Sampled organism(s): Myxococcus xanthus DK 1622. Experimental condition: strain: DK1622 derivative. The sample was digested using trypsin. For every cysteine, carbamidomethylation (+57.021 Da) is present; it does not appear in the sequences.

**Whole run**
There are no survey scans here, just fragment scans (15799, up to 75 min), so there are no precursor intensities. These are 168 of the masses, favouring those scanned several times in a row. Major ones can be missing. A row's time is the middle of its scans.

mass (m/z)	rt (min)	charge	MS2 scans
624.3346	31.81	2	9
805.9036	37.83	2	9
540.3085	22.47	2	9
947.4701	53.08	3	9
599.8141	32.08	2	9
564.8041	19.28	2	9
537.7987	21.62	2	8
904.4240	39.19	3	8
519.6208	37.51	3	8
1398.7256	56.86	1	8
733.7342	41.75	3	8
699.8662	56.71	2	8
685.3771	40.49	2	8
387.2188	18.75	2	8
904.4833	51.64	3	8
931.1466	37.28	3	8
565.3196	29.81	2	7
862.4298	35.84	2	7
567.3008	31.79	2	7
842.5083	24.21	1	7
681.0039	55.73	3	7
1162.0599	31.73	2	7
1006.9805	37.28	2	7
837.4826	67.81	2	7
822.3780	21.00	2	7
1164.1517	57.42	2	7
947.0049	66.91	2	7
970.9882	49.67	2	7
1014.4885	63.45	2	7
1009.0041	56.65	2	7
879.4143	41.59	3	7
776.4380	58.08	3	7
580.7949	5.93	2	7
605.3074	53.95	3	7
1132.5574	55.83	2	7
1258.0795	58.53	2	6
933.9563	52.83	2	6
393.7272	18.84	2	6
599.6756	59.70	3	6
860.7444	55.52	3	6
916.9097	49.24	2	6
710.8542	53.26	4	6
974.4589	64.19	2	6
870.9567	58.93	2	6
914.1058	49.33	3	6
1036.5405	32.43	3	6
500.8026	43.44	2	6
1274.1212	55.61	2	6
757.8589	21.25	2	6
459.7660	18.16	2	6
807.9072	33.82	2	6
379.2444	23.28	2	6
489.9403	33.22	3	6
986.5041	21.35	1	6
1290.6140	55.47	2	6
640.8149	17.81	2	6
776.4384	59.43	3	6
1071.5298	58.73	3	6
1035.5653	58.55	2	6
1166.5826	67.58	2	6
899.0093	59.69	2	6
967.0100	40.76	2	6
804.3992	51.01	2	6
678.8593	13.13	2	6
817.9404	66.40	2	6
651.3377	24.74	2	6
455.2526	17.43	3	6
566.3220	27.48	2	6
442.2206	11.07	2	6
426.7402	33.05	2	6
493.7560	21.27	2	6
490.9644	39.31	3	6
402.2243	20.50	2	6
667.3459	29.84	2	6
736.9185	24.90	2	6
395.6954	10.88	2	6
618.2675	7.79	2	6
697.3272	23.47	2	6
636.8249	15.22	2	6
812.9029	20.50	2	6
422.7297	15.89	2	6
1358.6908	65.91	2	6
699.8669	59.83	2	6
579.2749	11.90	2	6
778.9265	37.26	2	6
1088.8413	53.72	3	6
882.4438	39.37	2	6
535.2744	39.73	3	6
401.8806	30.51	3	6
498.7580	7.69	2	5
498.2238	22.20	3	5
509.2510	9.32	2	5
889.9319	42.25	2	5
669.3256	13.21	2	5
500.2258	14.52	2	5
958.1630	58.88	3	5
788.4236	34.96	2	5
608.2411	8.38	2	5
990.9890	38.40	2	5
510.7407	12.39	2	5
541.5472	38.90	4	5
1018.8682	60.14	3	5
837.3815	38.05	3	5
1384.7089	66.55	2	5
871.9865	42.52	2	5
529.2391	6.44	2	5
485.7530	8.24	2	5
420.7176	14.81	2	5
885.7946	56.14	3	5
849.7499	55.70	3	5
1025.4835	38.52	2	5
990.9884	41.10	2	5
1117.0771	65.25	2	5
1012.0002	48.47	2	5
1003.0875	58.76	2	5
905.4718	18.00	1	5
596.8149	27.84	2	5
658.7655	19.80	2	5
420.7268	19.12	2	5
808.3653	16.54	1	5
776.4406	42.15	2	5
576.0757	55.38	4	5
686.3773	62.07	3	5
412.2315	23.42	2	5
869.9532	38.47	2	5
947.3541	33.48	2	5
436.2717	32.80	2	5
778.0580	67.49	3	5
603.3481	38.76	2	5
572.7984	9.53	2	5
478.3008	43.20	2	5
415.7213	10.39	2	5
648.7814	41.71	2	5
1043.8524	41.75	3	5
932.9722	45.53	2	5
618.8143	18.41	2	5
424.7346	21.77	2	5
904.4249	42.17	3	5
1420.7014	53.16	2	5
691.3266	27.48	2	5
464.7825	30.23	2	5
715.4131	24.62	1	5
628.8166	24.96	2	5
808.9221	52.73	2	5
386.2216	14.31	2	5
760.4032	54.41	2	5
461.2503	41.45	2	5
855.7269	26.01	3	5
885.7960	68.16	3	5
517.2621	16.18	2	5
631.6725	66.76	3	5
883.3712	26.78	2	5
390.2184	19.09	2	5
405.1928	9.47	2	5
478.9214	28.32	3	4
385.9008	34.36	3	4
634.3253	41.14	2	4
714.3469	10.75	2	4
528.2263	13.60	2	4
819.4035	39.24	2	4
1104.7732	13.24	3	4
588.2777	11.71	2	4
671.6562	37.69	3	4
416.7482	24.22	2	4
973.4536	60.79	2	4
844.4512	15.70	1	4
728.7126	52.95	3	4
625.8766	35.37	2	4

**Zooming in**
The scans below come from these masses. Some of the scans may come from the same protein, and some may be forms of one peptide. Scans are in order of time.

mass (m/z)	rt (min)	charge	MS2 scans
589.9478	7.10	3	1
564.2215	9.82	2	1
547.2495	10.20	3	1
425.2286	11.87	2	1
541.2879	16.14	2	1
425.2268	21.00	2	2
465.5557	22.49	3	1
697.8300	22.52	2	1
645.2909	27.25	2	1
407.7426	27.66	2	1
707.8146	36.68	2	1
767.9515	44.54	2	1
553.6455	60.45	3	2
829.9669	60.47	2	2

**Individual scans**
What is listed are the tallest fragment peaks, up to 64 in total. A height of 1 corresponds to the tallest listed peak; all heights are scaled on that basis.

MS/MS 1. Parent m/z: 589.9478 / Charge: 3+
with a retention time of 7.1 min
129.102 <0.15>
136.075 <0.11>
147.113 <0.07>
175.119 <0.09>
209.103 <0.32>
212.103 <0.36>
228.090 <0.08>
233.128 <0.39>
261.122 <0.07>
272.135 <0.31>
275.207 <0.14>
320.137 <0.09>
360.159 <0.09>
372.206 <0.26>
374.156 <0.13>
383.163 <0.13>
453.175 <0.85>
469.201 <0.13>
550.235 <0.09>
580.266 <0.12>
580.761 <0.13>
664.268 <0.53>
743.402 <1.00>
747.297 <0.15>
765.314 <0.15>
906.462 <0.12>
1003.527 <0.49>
Candidates, best first: {"HAEDPNTPYPNAADKK": 0.99}
From: Iron-sulfur cluster binding protein (MXAN_0286, Q1DFK7)
Assigned peaks: y7 = 743.402; b4 = 453.175; b6 = 664.268; y9 = 1003.527; internal PY-CO = 233.128; internal PN = 212.103; b2 = 209.103; y7++ = 372.206; b7-H2O = 747.297; y1-H2O = 129.102; b7 = 765.314; y2 = 275.207; b7-H2O++ = 374.156; b7++ = 383.163; internal PNAAD = 469.201; y8 = 906.462; Imm-Y = 136.075; b5 = 550.235; b3-H2O = 320.137; internal PY = 261.122; y1 = 147.113

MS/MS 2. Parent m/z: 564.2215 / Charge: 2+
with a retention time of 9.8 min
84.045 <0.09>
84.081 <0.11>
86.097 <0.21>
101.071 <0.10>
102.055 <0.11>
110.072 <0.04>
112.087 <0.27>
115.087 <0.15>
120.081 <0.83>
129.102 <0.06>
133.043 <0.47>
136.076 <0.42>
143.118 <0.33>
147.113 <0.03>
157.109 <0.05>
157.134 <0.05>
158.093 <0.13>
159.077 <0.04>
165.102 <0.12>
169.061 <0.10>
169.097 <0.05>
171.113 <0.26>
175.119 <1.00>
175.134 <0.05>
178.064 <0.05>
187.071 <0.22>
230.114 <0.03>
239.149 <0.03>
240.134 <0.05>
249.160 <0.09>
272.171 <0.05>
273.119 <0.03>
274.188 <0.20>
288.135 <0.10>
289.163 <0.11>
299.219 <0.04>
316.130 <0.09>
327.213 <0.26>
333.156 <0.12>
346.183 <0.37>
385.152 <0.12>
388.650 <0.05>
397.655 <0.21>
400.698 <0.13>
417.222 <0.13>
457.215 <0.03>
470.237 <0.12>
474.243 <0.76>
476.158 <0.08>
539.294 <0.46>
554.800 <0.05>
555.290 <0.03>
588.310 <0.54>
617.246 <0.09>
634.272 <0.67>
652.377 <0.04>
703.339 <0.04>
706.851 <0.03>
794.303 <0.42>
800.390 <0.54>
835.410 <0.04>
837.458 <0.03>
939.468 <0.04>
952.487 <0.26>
Candidates, best first: {"EGFCCGAGGGR": 0.99}
From: Iron-sulfur cluster binding protein (MXAN_0286, Q1DFK7)
Assigned peaks: y1 = 175.119; Imm-F = 120.081; y6 = 474.243; y7 = 634.272; Imm-C(cam) = 133.043; y8 = 794.303; y4 = 346.183; Imm-R-NH3 = 112.087; b2 = 187.071; y8++ = 397.655; y1-NH3 = 158.093; y5 = 417.222; a1 = 102.055; y3 = 289.163; b2-H2O = 169.061; Imm-E-H2O = 84.045; b3-H2O = 316.130; y7-NH3 = 617.246; b4-H2O = 476.158; y1-H2O = 157.109; a2 = 159.077; y6-NH3 = 457.215
Probably co-isolated: AVRPDLGQDR, charge 2, m/z 563.80; its peaks: b2 = 171.113; b3 = 327.213; b5 = 539.294; y5 = 588.310; b6 = 652.377; y6 = 703.339; y7 = 800.390; b8 = 837.458; b9 = 952.487

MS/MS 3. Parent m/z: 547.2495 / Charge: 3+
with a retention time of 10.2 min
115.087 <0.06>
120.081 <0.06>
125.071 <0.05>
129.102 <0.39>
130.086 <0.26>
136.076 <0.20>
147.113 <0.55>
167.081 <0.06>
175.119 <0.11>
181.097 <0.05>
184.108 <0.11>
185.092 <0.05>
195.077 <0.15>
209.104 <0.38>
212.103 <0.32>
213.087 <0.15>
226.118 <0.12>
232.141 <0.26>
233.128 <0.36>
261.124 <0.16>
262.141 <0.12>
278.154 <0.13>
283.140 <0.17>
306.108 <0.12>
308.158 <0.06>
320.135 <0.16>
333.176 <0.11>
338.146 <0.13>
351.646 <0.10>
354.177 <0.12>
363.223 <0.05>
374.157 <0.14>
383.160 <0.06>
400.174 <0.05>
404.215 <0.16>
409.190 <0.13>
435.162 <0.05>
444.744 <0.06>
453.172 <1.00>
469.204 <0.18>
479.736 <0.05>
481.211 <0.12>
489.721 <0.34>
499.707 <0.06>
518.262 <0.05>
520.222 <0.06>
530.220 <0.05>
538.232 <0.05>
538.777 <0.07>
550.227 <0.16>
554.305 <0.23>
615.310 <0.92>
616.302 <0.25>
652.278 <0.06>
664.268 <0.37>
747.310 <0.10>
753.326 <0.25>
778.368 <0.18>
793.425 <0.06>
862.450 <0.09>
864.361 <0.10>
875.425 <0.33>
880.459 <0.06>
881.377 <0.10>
Compared with scan 1, this peptide measures about 128.09 Da lighter. The peaks in common include that scan's b2, b4, b5, b6, b7++ and y1. Moved by the same mass, divided by the ion's charge: scan 1's y7 to 615.310 (y6 here), y7++ to 308.158 (y6++ here), y8 to 778.368 (y7 here), y9 to 875.425 (y8 here).
Candidates, best first: {"HAEDPNTPYPNAADK": 0.99}
From: Iron-sulfur cluster binding protein (MXAN_0286, Q1DFK7)
Assigned peaks: b4 = 453.172; y6 = 615.310; y1 = 147.113; y1-H2O = 129.102; b2 = 209.104; b6 = 664.268; internal PY-CO = 233.128; y8 = 875.425; internal PN = 212.103; y1-NH3 = 130.086; Imm-Y = 136.076; y7 = 778.368; internal PNAAD = 469.204; internal PNA = 283.140; b5 = 550.227; b3-H2O = 320.135; internal PY = 261.124; y4 = 404.215; internal DP = 213.087; b7-H2O++ = 374.157; b3 = 338.146; y2 = 262.141; internal PNAA = 354.177; y3 = 333.176; internal PN-CO = 184.108; b14++ = 747.310; b7++ = 383.160; y6++ = 308.158; internal DP-CO = 185.092; y5 = 518.262; b4-H2O = 435.162; y9-H2O++ = 479.736

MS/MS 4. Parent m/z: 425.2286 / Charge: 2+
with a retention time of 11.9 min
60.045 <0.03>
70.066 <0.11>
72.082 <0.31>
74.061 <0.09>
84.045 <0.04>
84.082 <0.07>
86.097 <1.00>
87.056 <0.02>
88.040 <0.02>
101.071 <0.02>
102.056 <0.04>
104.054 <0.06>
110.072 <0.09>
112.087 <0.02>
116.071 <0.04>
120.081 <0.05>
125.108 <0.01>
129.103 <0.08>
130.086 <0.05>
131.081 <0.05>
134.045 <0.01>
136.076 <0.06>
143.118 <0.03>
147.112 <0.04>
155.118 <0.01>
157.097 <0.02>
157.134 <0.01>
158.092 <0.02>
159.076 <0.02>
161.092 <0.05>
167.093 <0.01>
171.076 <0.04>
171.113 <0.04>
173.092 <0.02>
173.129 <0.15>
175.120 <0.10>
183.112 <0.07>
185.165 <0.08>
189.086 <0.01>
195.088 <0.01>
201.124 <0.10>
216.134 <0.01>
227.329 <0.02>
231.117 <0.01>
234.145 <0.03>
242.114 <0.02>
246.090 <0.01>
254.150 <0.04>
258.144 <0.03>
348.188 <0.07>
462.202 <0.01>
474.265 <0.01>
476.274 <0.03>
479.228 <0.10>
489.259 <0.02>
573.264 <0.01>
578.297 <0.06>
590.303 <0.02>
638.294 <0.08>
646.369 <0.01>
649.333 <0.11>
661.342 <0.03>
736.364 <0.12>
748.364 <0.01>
Candidates, best first: {"LSAVMNSK": 0.99}
From: Iron-sulfur cluster binding protein (MXAN_0286, Q1DFK7)
Assigned peaks: Imm-L/I = 86.097; Imm-V = 72.082; a2 = 173.129; y7 = 736.364; y6 = 649.333; y4 = 479.228; b2 = 201.124; y1-H2O = 129.103; y3 = 348.188; Imm-K-NH3 = 84.082; b2-H2O = 183.112; y5 = 578.297; Imm-M = 104.054; y1-NH3 = 130.086; internal SA-CO = 131.081; b3-H2O = 254.150; internal AV = 171.113; y1 = 147.112; Imm-S = 60.045; y2 = 234.145; internal SAV = 258.144; internal AV-CO = 143.118; internal SA = 159.076; Imm-N = 87.056; internal MN = 246.090; y2-H2O = 216.134; y4-NH3 = 462.202; internal VM = 231.117

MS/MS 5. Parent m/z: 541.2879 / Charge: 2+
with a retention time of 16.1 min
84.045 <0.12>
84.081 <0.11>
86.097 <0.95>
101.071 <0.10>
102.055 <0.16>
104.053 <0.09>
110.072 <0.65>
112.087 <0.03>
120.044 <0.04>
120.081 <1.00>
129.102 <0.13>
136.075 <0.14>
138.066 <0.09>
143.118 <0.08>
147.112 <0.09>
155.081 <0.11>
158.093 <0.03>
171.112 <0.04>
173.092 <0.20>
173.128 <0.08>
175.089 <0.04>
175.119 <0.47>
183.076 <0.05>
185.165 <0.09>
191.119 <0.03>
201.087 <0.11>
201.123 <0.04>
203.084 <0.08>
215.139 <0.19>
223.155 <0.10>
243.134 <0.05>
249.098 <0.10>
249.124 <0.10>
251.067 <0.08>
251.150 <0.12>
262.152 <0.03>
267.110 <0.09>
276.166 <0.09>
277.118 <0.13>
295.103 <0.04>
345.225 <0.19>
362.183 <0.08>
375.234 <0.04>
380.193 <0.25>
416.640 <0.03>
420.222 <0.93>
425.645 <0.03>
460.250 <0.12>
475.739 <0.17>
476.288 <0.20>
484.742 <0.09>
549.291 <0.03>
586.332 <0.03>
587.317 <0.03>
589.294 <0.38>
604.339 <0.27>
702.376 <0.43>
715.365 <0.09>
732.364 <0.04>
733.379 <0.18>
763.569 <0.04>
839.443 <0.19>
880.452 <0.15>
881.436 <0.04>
Candidates, best first: {"LEHLEDAVR": 0.99}
From: Oxidoreductase, aldo/keto reductase family (MXAN_4003, Q1D590)
Assigned peaks: Imm-L/I = 86.097; y7++ = 420.222; Imm-H = 110.072; y1 = 175.119; y6 = 702.376; y5 = 589.294; b3 = 380.193; a2 = 215.139; y7 = 839.443; y3 = 345.225; y8-H2O++ = 475.739; Imm-E = 102.055; Imm-E-H2O = 84.045; internal HL = 251.150; y4 = 460.250; internal EH-H2O = 249.098; internal HL-CO = 223.155; internal EH = 267.110; y8++ = 484.742; b3-H2O = 362.183; internal AV-CO = 143.118; b2 = 243.134; internal AV = 171.112; Imm-R-NH3 = 112.087; y1-NH3 = 158.093

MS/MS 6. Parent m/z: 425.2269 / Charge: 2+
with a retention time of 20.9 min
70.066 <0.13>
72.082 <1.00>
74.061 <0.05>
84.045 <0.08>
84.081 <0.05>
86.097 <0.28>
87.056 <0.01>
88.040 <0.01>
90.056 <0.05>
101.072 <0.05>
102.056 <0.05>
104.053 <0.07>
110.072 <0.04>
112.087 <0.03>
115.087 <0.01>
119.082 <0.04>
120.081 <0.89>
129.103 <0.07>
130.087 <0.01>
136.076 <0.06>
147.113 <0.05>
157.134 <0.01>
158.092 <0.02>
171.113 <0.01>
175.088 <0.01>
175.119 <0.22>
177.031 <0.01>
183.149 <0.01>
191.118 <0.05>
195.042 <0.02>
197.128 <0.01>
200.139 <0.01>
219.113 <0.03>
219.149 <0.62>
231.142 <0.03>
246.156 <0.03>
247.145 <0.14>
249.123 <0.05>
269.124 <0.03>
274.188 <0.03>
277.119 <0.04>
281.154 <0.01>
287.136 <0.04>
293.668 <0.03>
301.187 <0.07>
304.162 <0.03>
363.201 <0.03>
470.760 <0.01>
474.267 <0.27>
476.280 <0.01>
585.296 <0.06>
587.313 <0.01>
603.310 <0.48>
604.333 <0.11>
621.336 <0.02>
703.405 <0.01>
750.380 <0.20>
Candidates, best first: {"VFEGIER": 0.98}
From: Iron-sulfur cluster binding protein (MXAN_0286, Q1DFK7)
Assigned peaks: Imm-V = 72.082; Imm-F = 120.081; a2 = 219.149; y5 = 603.310; Imm-L/I = 86.097; y4 = 474.267; y1 = 175.119; y6 = 750.380; b2 = 247.145; Imm-E-H2O = 84.045; y5-H2O = 585.296; internal FE-CO = 249.123; Imm-E = 102.056; internal FE = 277.119; y2-NH3 = 287.136; Imm-R-NH3 = 112.087; y2 = 304.162; y1-NH3 = 158.092; internal GI = 171.113

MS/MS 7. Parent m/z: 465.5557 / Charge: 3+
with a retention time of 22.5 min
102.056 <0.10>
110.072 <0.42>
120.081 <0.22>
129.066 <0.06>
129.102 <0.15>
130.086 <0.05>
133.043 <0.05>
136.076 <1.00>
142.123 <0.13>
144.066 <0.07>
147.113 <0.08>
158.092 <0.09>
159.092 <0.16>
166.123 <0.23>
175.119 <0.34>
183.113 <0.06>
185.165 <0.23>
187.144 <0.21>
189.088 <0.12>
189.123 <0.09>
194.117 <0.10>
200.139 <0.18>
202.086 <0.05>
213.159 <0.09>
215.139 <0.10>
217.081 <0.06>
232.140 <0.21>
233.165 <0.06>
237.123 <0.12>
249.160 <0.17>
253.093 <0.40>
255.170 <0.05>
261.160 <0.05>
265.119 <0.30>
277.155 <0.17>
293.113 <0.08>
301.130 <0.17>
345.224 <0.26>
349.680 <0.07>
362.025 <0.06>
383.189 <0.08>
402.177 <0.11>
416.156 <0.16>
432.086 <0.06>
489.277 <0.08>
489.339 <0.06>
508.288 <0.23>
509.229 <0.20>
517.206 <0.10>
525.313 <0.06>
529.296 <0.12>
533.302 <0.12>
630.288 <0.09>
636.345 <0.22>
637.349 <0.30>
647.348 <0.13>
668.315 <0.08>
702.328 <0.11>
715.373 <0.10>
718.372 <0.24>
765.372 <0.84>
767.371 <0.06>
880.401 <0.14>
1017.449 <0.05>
Candidates, best first: {"LTYHDPCYLGR": 0.99}
From: Iron-sulfur cluster binding protein (MXAN_0286, Q1DFK7)
Assigned peaks: Imm-Y = 136.076; y6 = 765.372; Imm-H = 110.072; internal HD = 253.093; y1 = 175.119; internal TY = 265.119; y3 = 345.224; y4 = 508.288; y2 = 232.140; a2 = 187.144; y8++ = 509.229; internal YL-CO = 249.160; internal YH = 301.130; internal YL = 277.155; internal YHD = 416.156; y7 = 880.401; internal TY-CO = 237.123; internal TYH = 402.177; internal TYHD = 517.206; b2 = 215.139; b5 = 630.288; y1-NH3 = 158.092; y6++ = 383.189; y5 = 668.315; y8 = 1017.449; Imm-C(cam) = 133.043

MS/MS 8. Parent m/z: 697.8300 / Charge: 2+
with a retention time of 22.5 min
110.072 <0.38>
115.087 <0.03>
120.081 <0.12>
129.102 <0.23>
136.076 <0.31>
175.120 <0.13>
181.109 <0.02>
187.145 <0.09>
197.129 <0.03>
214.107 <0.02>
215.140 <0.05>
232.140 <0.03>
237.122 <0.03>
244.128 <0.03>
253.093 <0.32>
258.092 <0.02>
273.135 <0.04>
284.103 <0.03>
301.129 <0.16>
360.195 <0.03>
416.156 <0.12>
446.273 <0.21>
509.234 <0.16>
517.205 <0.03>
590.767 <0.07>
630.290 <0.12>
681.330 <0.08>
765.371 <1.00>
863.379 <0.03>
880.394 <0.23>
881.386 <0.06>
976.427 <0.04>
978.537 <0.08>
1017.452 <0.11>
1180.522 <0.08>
The same neutral mass as scan 7, in a different charge state and at about the same time. Recurring here: scan 7's b2, b5, y1, y2, y6, y7, y8 and y8++.
Candidates, best first: {"LTYHDPCYLGR": 0.99}
From: Iron-sulfur cluster binding protein (MXAN_0286, Q1DFK7)
Assigned peaks: y6 = 765.371; Imm-H = 110.072; internal HD = 253.093; Imm-Y = 136.076; y7 = 880.394; internal YH = 301.129; y8++ = 509.234; y1 = 175.120; b5 = 630.290; internal YHD = 416.156; y8 = 1017.452; a2 = 187.145; y9 = 1180.522; y9++ = 590.767; b2 = 215.140; internal YH-CO = 273.135; y2 = 232.140; b3-H2O = 360.195; y7-NH3 = 863.379; internal TYHD = 517.205; b2-H2O = 197.129; internal PC = 258.092

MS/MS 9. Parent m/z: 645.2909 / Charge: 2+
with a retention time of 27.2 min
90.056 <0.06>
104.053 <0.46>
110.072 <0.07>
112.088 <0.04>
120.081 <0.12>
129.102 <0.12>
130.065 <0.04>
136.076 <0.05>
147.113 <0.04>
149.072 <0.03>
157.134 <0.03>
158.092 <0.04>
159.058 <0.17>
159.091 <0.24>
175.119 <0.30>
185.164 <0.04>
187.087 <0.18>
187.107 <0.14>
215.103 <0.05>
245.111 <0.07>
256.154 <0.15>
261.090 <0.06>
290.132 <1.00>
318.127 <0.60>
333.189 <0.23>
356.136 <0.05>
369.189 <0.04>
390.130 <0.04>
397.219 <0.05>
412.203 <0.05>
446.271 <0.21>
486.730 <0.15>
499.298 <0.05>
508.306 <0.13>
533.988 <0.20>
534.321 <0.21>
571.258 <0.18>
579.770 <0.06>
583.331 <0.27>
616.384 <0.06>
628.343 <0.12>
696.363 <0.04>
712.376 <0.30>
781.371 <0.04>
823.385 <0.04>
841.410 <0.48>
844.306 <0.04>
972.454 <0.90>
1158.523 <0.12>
Candidates, best first: {"MWMEEHIGTR": 0.99}
From: Iron-sulfur cluster binding protein (MXAN_0286, Q1DFK7)
Assigned peaks: a2 = 290.132; y8 = 972.454; b2 = 318.127; y7 = 841.410; Imm-M = 104.053; y1 = 175.119; y6 = 712.376; y5 = 583.331; Imm-W = 159.091; y3 = 333.189; y4 = 446.271; y9-NH3++ = 571.258; y8++ = 486.730; y9 = 1158.523; Imm-H = 110.072; y9++ = 579.770; internal ME = 261.090; y7-H2O++ = 412.203; b6 = 844.306; internal MEE = 390.130; y1-NH3 = 158.092; Imm-R-NH3 = 112.088

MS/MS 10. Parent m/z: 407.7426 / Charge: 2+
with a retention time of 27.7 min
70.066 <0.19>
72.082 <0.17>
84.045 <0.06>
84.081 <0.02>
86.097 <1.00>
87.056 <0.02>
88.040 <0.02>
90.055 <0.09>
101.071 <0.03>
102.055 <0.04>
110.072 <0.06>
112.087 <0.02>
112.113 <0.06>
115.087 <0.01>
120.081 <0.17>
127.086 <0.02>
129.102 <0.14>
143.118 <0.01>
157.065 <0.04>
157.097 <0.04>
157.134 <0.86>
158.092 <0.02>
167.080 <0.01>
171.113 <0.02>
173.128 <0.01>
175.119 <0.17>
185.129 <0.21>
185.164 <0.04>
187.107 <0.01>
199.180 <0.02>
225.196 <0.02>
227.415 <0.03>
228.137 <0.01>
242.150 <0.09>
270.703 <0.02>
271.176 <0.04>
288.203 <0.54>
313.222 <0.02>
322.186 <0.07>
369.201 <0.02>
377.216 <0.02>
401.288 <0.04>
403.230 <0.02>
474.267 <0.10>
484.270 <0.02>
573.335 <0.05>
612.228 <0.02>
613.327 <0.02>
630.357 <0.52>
Candidates, best first: {"ALGVADLR": 0.99}
From: Oxidoreductase, aldo/keto reductase family (MXAN_4003, Q1D590)
Assigned peaks: Imm-L/I = 86.097; a2 = 157.134; y2 = 288.203; y6 = 630.357; b2 = 185.129; Imm-V = 72.082; y1 = 175.119; internal GV-CO = 129.102; y4 = 474.267; b3 = 242.150; y5 = 573.335; y2-NH3 = 271.176; internal GV = 157.097; y3 = 403.230; Imm-D = 88.040; internal LG = 171.113; y6-NH3 = 613.327; y1-NH3 = 158.092; Imm-R-NH3 = 112.087; internal LG-CO = 143.118

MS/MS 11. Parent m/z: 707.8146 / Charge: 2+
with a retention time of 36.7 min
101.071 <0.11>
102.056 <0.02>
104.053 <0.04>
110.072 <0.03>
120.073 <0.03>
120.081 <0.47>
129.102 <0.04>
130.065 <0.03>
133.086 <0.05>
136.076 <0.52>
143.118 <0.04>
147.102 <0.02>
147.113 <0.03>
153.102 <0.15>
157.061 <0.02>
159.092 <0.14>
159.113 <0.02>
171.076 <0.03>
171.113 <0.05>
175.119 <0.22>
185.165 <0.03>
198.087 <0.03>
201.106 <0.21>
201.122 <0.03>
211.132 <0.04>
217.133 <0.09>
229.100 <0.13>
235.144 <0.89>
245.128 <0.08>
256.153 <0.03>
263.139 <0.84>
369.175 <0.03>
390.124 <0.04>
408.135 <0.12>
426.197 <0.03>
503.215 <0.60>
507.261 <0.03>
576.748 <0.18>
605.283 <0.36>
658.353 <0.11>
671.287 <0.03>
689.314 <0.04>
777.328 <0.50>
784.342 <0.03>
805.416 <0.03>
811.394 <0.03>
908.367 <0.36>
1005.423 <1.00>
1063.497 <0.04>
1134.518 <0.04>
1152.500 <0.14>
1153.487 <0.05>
Candidates, best first: {"VYFPMGDGQNMR": 0.99}
From: Oxidoreductase, aldo/keto reductase family (MXAN_4003, Q1D590)
Assigned peaks: y9 = 1005.423; a2 = 235.144; b2 = 263.139; y9++ = 503.215; Imm-Y = 136.076; y7 = 777.328; Imm-F = 120.081; y8 = 908.367; y5 = 605.283; y1 = 175.119; internal PM-CO = 201.106; y10++ = 576.748; y10 = 1152.500; internal PM = 229.100; Imm-Q = 101.071; b2-H2O = 245.128; Imm-M = 104.053; b4 = 507.261

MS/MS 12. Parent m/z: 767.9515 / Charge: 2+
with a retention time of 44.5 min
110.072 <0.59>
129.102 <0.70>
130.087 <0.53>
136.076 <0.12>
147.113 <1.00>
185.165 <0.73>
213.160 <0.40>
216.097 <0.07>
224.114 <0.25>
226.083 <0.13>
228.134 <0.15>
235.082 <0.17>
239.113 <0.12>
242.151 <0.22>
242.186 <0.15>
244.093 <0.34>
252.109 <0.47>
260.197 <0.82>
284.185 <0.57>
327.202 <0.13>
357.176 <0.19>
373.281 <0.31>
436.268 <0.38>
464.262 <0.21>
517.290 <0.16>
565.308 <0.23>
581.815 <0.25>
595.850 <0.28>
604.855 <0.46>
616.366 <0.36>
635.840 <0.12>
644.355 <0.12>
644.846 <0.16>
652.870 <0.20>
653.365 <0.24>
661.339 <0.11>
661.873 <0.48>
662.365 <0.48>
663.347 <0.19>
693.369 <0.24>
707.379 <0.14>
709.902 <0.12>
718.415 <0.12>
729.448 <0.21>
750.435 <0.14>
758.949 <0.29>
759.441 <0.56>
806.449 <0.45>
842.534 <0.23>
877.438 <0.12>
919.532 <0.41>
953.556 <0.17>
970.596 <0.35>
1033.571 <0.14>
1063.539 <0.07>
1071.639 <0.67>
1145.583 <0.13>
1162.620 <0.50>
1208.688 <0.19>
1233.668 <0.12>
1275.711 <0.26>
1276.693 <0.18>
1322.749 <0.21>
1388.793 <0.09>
Candidates, best first: {"VINHTQLINELLK": 0.99}
From: Iron-sulfur cluster binding protein (MXAN_0286, Q1DFK7)
Assigned peaks: y1 = 147.113; y2 = 260.197; a2 = 185.165; y1-H2O = 129.102; y9 = 1071.639; Imm-H = 110.072; p-NH3++ = 759.441; y1-NH3 = 130.087; b10 = 1162.620; y11++ = 661.873; internal NH = 252.109; y10++ = 604.855; b7 = 806.449; b8 = 919.532; b2 = 213.160; a4 = 436.268; y5 = 616.366; y8 = 970.596; internal NE = 244.093; y3 = 373.281; p-H2O++ = 758.949; y10-H2O++ = 595.850; b11 = 1275.711; internal NH-CO = 224.114; b10++ = 581.815; y11-NH3++ = 653.365; b6 = 693.369; b5 = 565.308; y7 = 842.534; internal QL = 242.151; y6 = 729.448; y11 = 1322.749; b4 = 464.262; y11-H2O++ = 652.870; internal INE = 357.176; y10 = 1208.688; y8-NH3 = 953.556; b9++ = 517.290; y2-H2O = 242.186; internal IN = 228.134; b9 = 1033.571; b10-NH3 = 1145.583; b3 = 327.202; internal NE-H2O = 226.083; y12-NH3++ = 709.902; internal HT = 239.113; y12++ = 718.415; b12 = 1388.793; internal NE-CO = 216.097

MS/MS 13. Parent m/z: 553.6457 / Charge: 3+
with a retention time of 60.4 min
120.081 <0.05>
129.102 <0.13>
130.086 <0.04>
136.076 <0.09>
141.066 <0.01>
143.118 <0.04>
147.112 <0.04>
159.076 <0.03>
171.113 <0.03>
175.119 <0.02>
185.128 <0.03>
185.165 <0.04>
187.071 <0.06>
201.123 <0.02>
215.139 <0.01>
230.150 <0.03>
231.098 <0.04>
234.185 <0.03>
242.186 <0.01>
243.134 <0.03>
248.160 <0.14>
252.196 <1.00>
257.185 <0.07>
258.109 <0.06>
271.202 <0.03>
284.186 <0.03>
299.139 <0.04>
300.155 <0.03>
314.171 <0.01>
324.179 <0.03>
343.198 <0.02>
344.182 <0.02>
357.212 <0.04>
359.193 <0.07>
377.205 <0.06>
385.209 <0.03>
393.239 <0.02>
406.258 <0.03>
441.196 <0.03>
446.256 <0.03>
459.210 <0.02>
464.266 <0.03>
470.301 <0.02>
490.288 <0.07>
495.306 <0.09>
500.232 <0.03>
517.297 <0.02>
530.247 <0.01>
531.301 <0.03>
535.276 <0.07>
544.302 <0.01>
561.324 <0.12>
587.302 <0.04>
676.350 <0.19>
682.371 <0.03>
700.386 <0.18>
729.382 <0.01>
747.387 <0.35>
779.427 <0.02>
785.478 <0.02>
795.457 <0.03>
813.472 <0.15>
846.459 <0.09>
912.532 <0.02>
Candidates, best first: {"IKDITELVADALETK": 0.99}
From: Iron-sulfur cluster binding protein (MXAN_0286, Q1DFK7)
Assigned peaks: y7 = 747.387; y6 = 676.350; b6 = 700.386; b7 = 813.472; y2 = 248.160; y1-H2O = 129.102; y5 = 561.324; y8 = 846.459; y3-H2O = 359.193; y4 = 490.288; internal ADA = 258.109; y3 = 377.205; internal AD = 187.071; y1 = 147.112; y1-NH3 = 130.086; b3 = 357.212; internal TE = 231.098; internal VA-CO = 143.118; internal VA = 171.113; internal EL = 243.134; y2-H2O = 230.150; b6-H2O = 682.371; internal AD-CO = 159.076; internal DAL = 300.155; b7-H2O = 795.457; internal AL = 185.128; internal DITE = 459.210; internal ITE = 344.182; b4 = 470.301; b8 = 912.532; a7 = 785.478; internal ALE = 314.171; internal IT = 215.139; y7-H2O = 729.382; b2 = 242.186; y5-NH3 = 544.302

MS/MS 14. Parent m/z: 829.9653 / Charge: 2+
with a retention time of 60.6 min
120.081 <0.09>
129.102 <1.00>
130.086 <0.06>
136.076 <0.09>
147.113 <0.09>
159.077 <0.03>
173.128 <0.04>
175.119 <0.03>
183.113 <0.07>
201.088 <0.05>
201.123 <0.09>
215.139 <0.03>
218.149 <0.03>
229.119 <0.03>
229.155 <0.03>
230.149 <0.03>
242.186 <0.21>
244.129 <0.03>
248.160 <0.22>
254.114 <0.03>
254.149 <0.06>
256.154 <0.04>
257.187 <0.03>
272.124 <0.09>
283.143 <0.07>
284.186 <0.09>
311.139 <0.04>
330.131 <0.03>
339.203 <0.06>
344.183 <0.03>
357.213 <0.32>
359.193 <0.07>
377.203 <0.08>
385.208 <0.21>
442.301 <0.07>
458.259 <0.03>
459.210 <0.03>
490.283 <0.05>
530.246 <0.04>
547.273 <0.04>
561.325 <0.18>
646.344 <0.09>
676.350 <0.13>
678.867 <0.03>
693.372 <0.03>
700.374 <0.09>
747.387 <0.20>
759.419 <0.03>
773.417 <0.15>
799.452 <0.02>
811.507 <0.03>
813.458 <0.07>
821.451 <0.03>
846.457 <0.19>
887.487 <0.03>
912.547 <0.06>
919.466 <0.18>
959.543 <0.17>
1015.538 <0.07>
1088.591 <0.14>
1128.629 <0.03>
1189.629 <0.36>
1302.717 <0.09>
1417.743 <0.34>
Same neutral mass as scan 13, in a different charge state and at about the same time. Recurring here: scan 13's y1, y2, y3, y4, y5, y6, y7 and y8.
Candidates, best first: {"IKDITELVADALETK": 0.99}
From: Iron-sulfur cluster binding protein (MXAN_0286, Q1DFK7)
Assigned peaks: y1-H2O = 129.102; y11 = 1189.629; y13 = 1417.743; b3 = 357.213; y2 = 248.160; b2 = 242.186; y7 = 747.387; y8 = 846.457; y5 = 561.325; y9 = 959.543; y14++ = 773.417; y10 = 1088.591; y6 = 676.350; y1 = 147.113; internal DI-CO = 201.123; y12 = 1302.717; y3 = 377.203; y3-H2O = 359.193; b3-H2O = 339.203; b8 = 912.547; y1-NH3 = 130.086; y4 = 490.283; internal ITE = 344.183; internal KDIT = 458.259; y2-H2O = 230.149; internal DI = 229.119; internal KD = 244.129; internal IT = 215.139; p-NH3++ = 821.451; internal DITE = 459.210

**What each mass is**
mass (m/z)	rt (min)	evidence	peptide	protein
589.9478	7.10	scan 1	HAEDPNTPYPNAADKK	Iron-sulfur cluster binding protein (Q1DFK7)
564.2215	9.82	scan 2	EGFCCGAGGGR	Iron-sulfur cluster binding protein (Q1DFK7)
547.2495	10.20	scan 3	HAEDPNTPYPNAADK	Iron-sulfur cluster binding protein (Q1DFK7)
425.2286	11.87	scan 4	LSAVMNSK	Iron-sulfur cluster binding protein (Q1DFK7)
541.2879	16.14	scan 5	LEHLEDAVR	Oxidoreductase, aldo/keto reductase family (Q1D590)
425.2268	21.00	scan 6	VFEGIER	Iron-sulfur cluster binding protein (Q1DFK7)
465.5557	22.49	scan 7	LTYHDPCYLGR	Iron-sulfur cluster binding protein (Q1DFK7)
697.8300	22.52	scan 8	LTYHDPCYLGR	Iron-sulfur cluster binding protein (Q1DFK7)
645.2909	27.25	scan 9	MWMEEHIGTR	Iron-sulfur cluster binding protein (Q1DFK7)
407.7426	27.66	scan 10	ALGVADLR	Oxidoreductase, aldo/keto reductase family (Q1D590)
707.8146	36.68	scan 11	VYFPMGDGQNMR	Oxidoreductase, aldo/keto reductase family (Q1D590)
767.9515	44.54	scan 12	VINHTQLINELLK	Iron-sulfur cluster binding protein (Q1DFK7)
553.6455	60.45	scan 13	IKDITELVADALETK	Iron-sulfur cluster binding protein (Q1DFK7)
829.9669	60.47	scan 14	IKDITELVADALETK	Iron-sulfur cluster binding protein (Q1DFK7)

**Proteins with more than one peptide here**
- Scans 1, 2, 3, 4, 6, 7, 8, 9, 12, 13 and 14: 9 peptides of Iron-sulfur cluster binding protein (MXAN_0286, Q1DFK7). These scans cover residues 408-414, 545-557, 563-581, 610-630, 645-660 and 703-717 of its 735 residues.
- Scans 5, 10 and 11: 3 peptides of Oxidoreductase, aldo/keto reductase family (MXAN_4003, Q1D590). These scans cover residues 87-98, 167-174 and 292-300 of its 326 residues.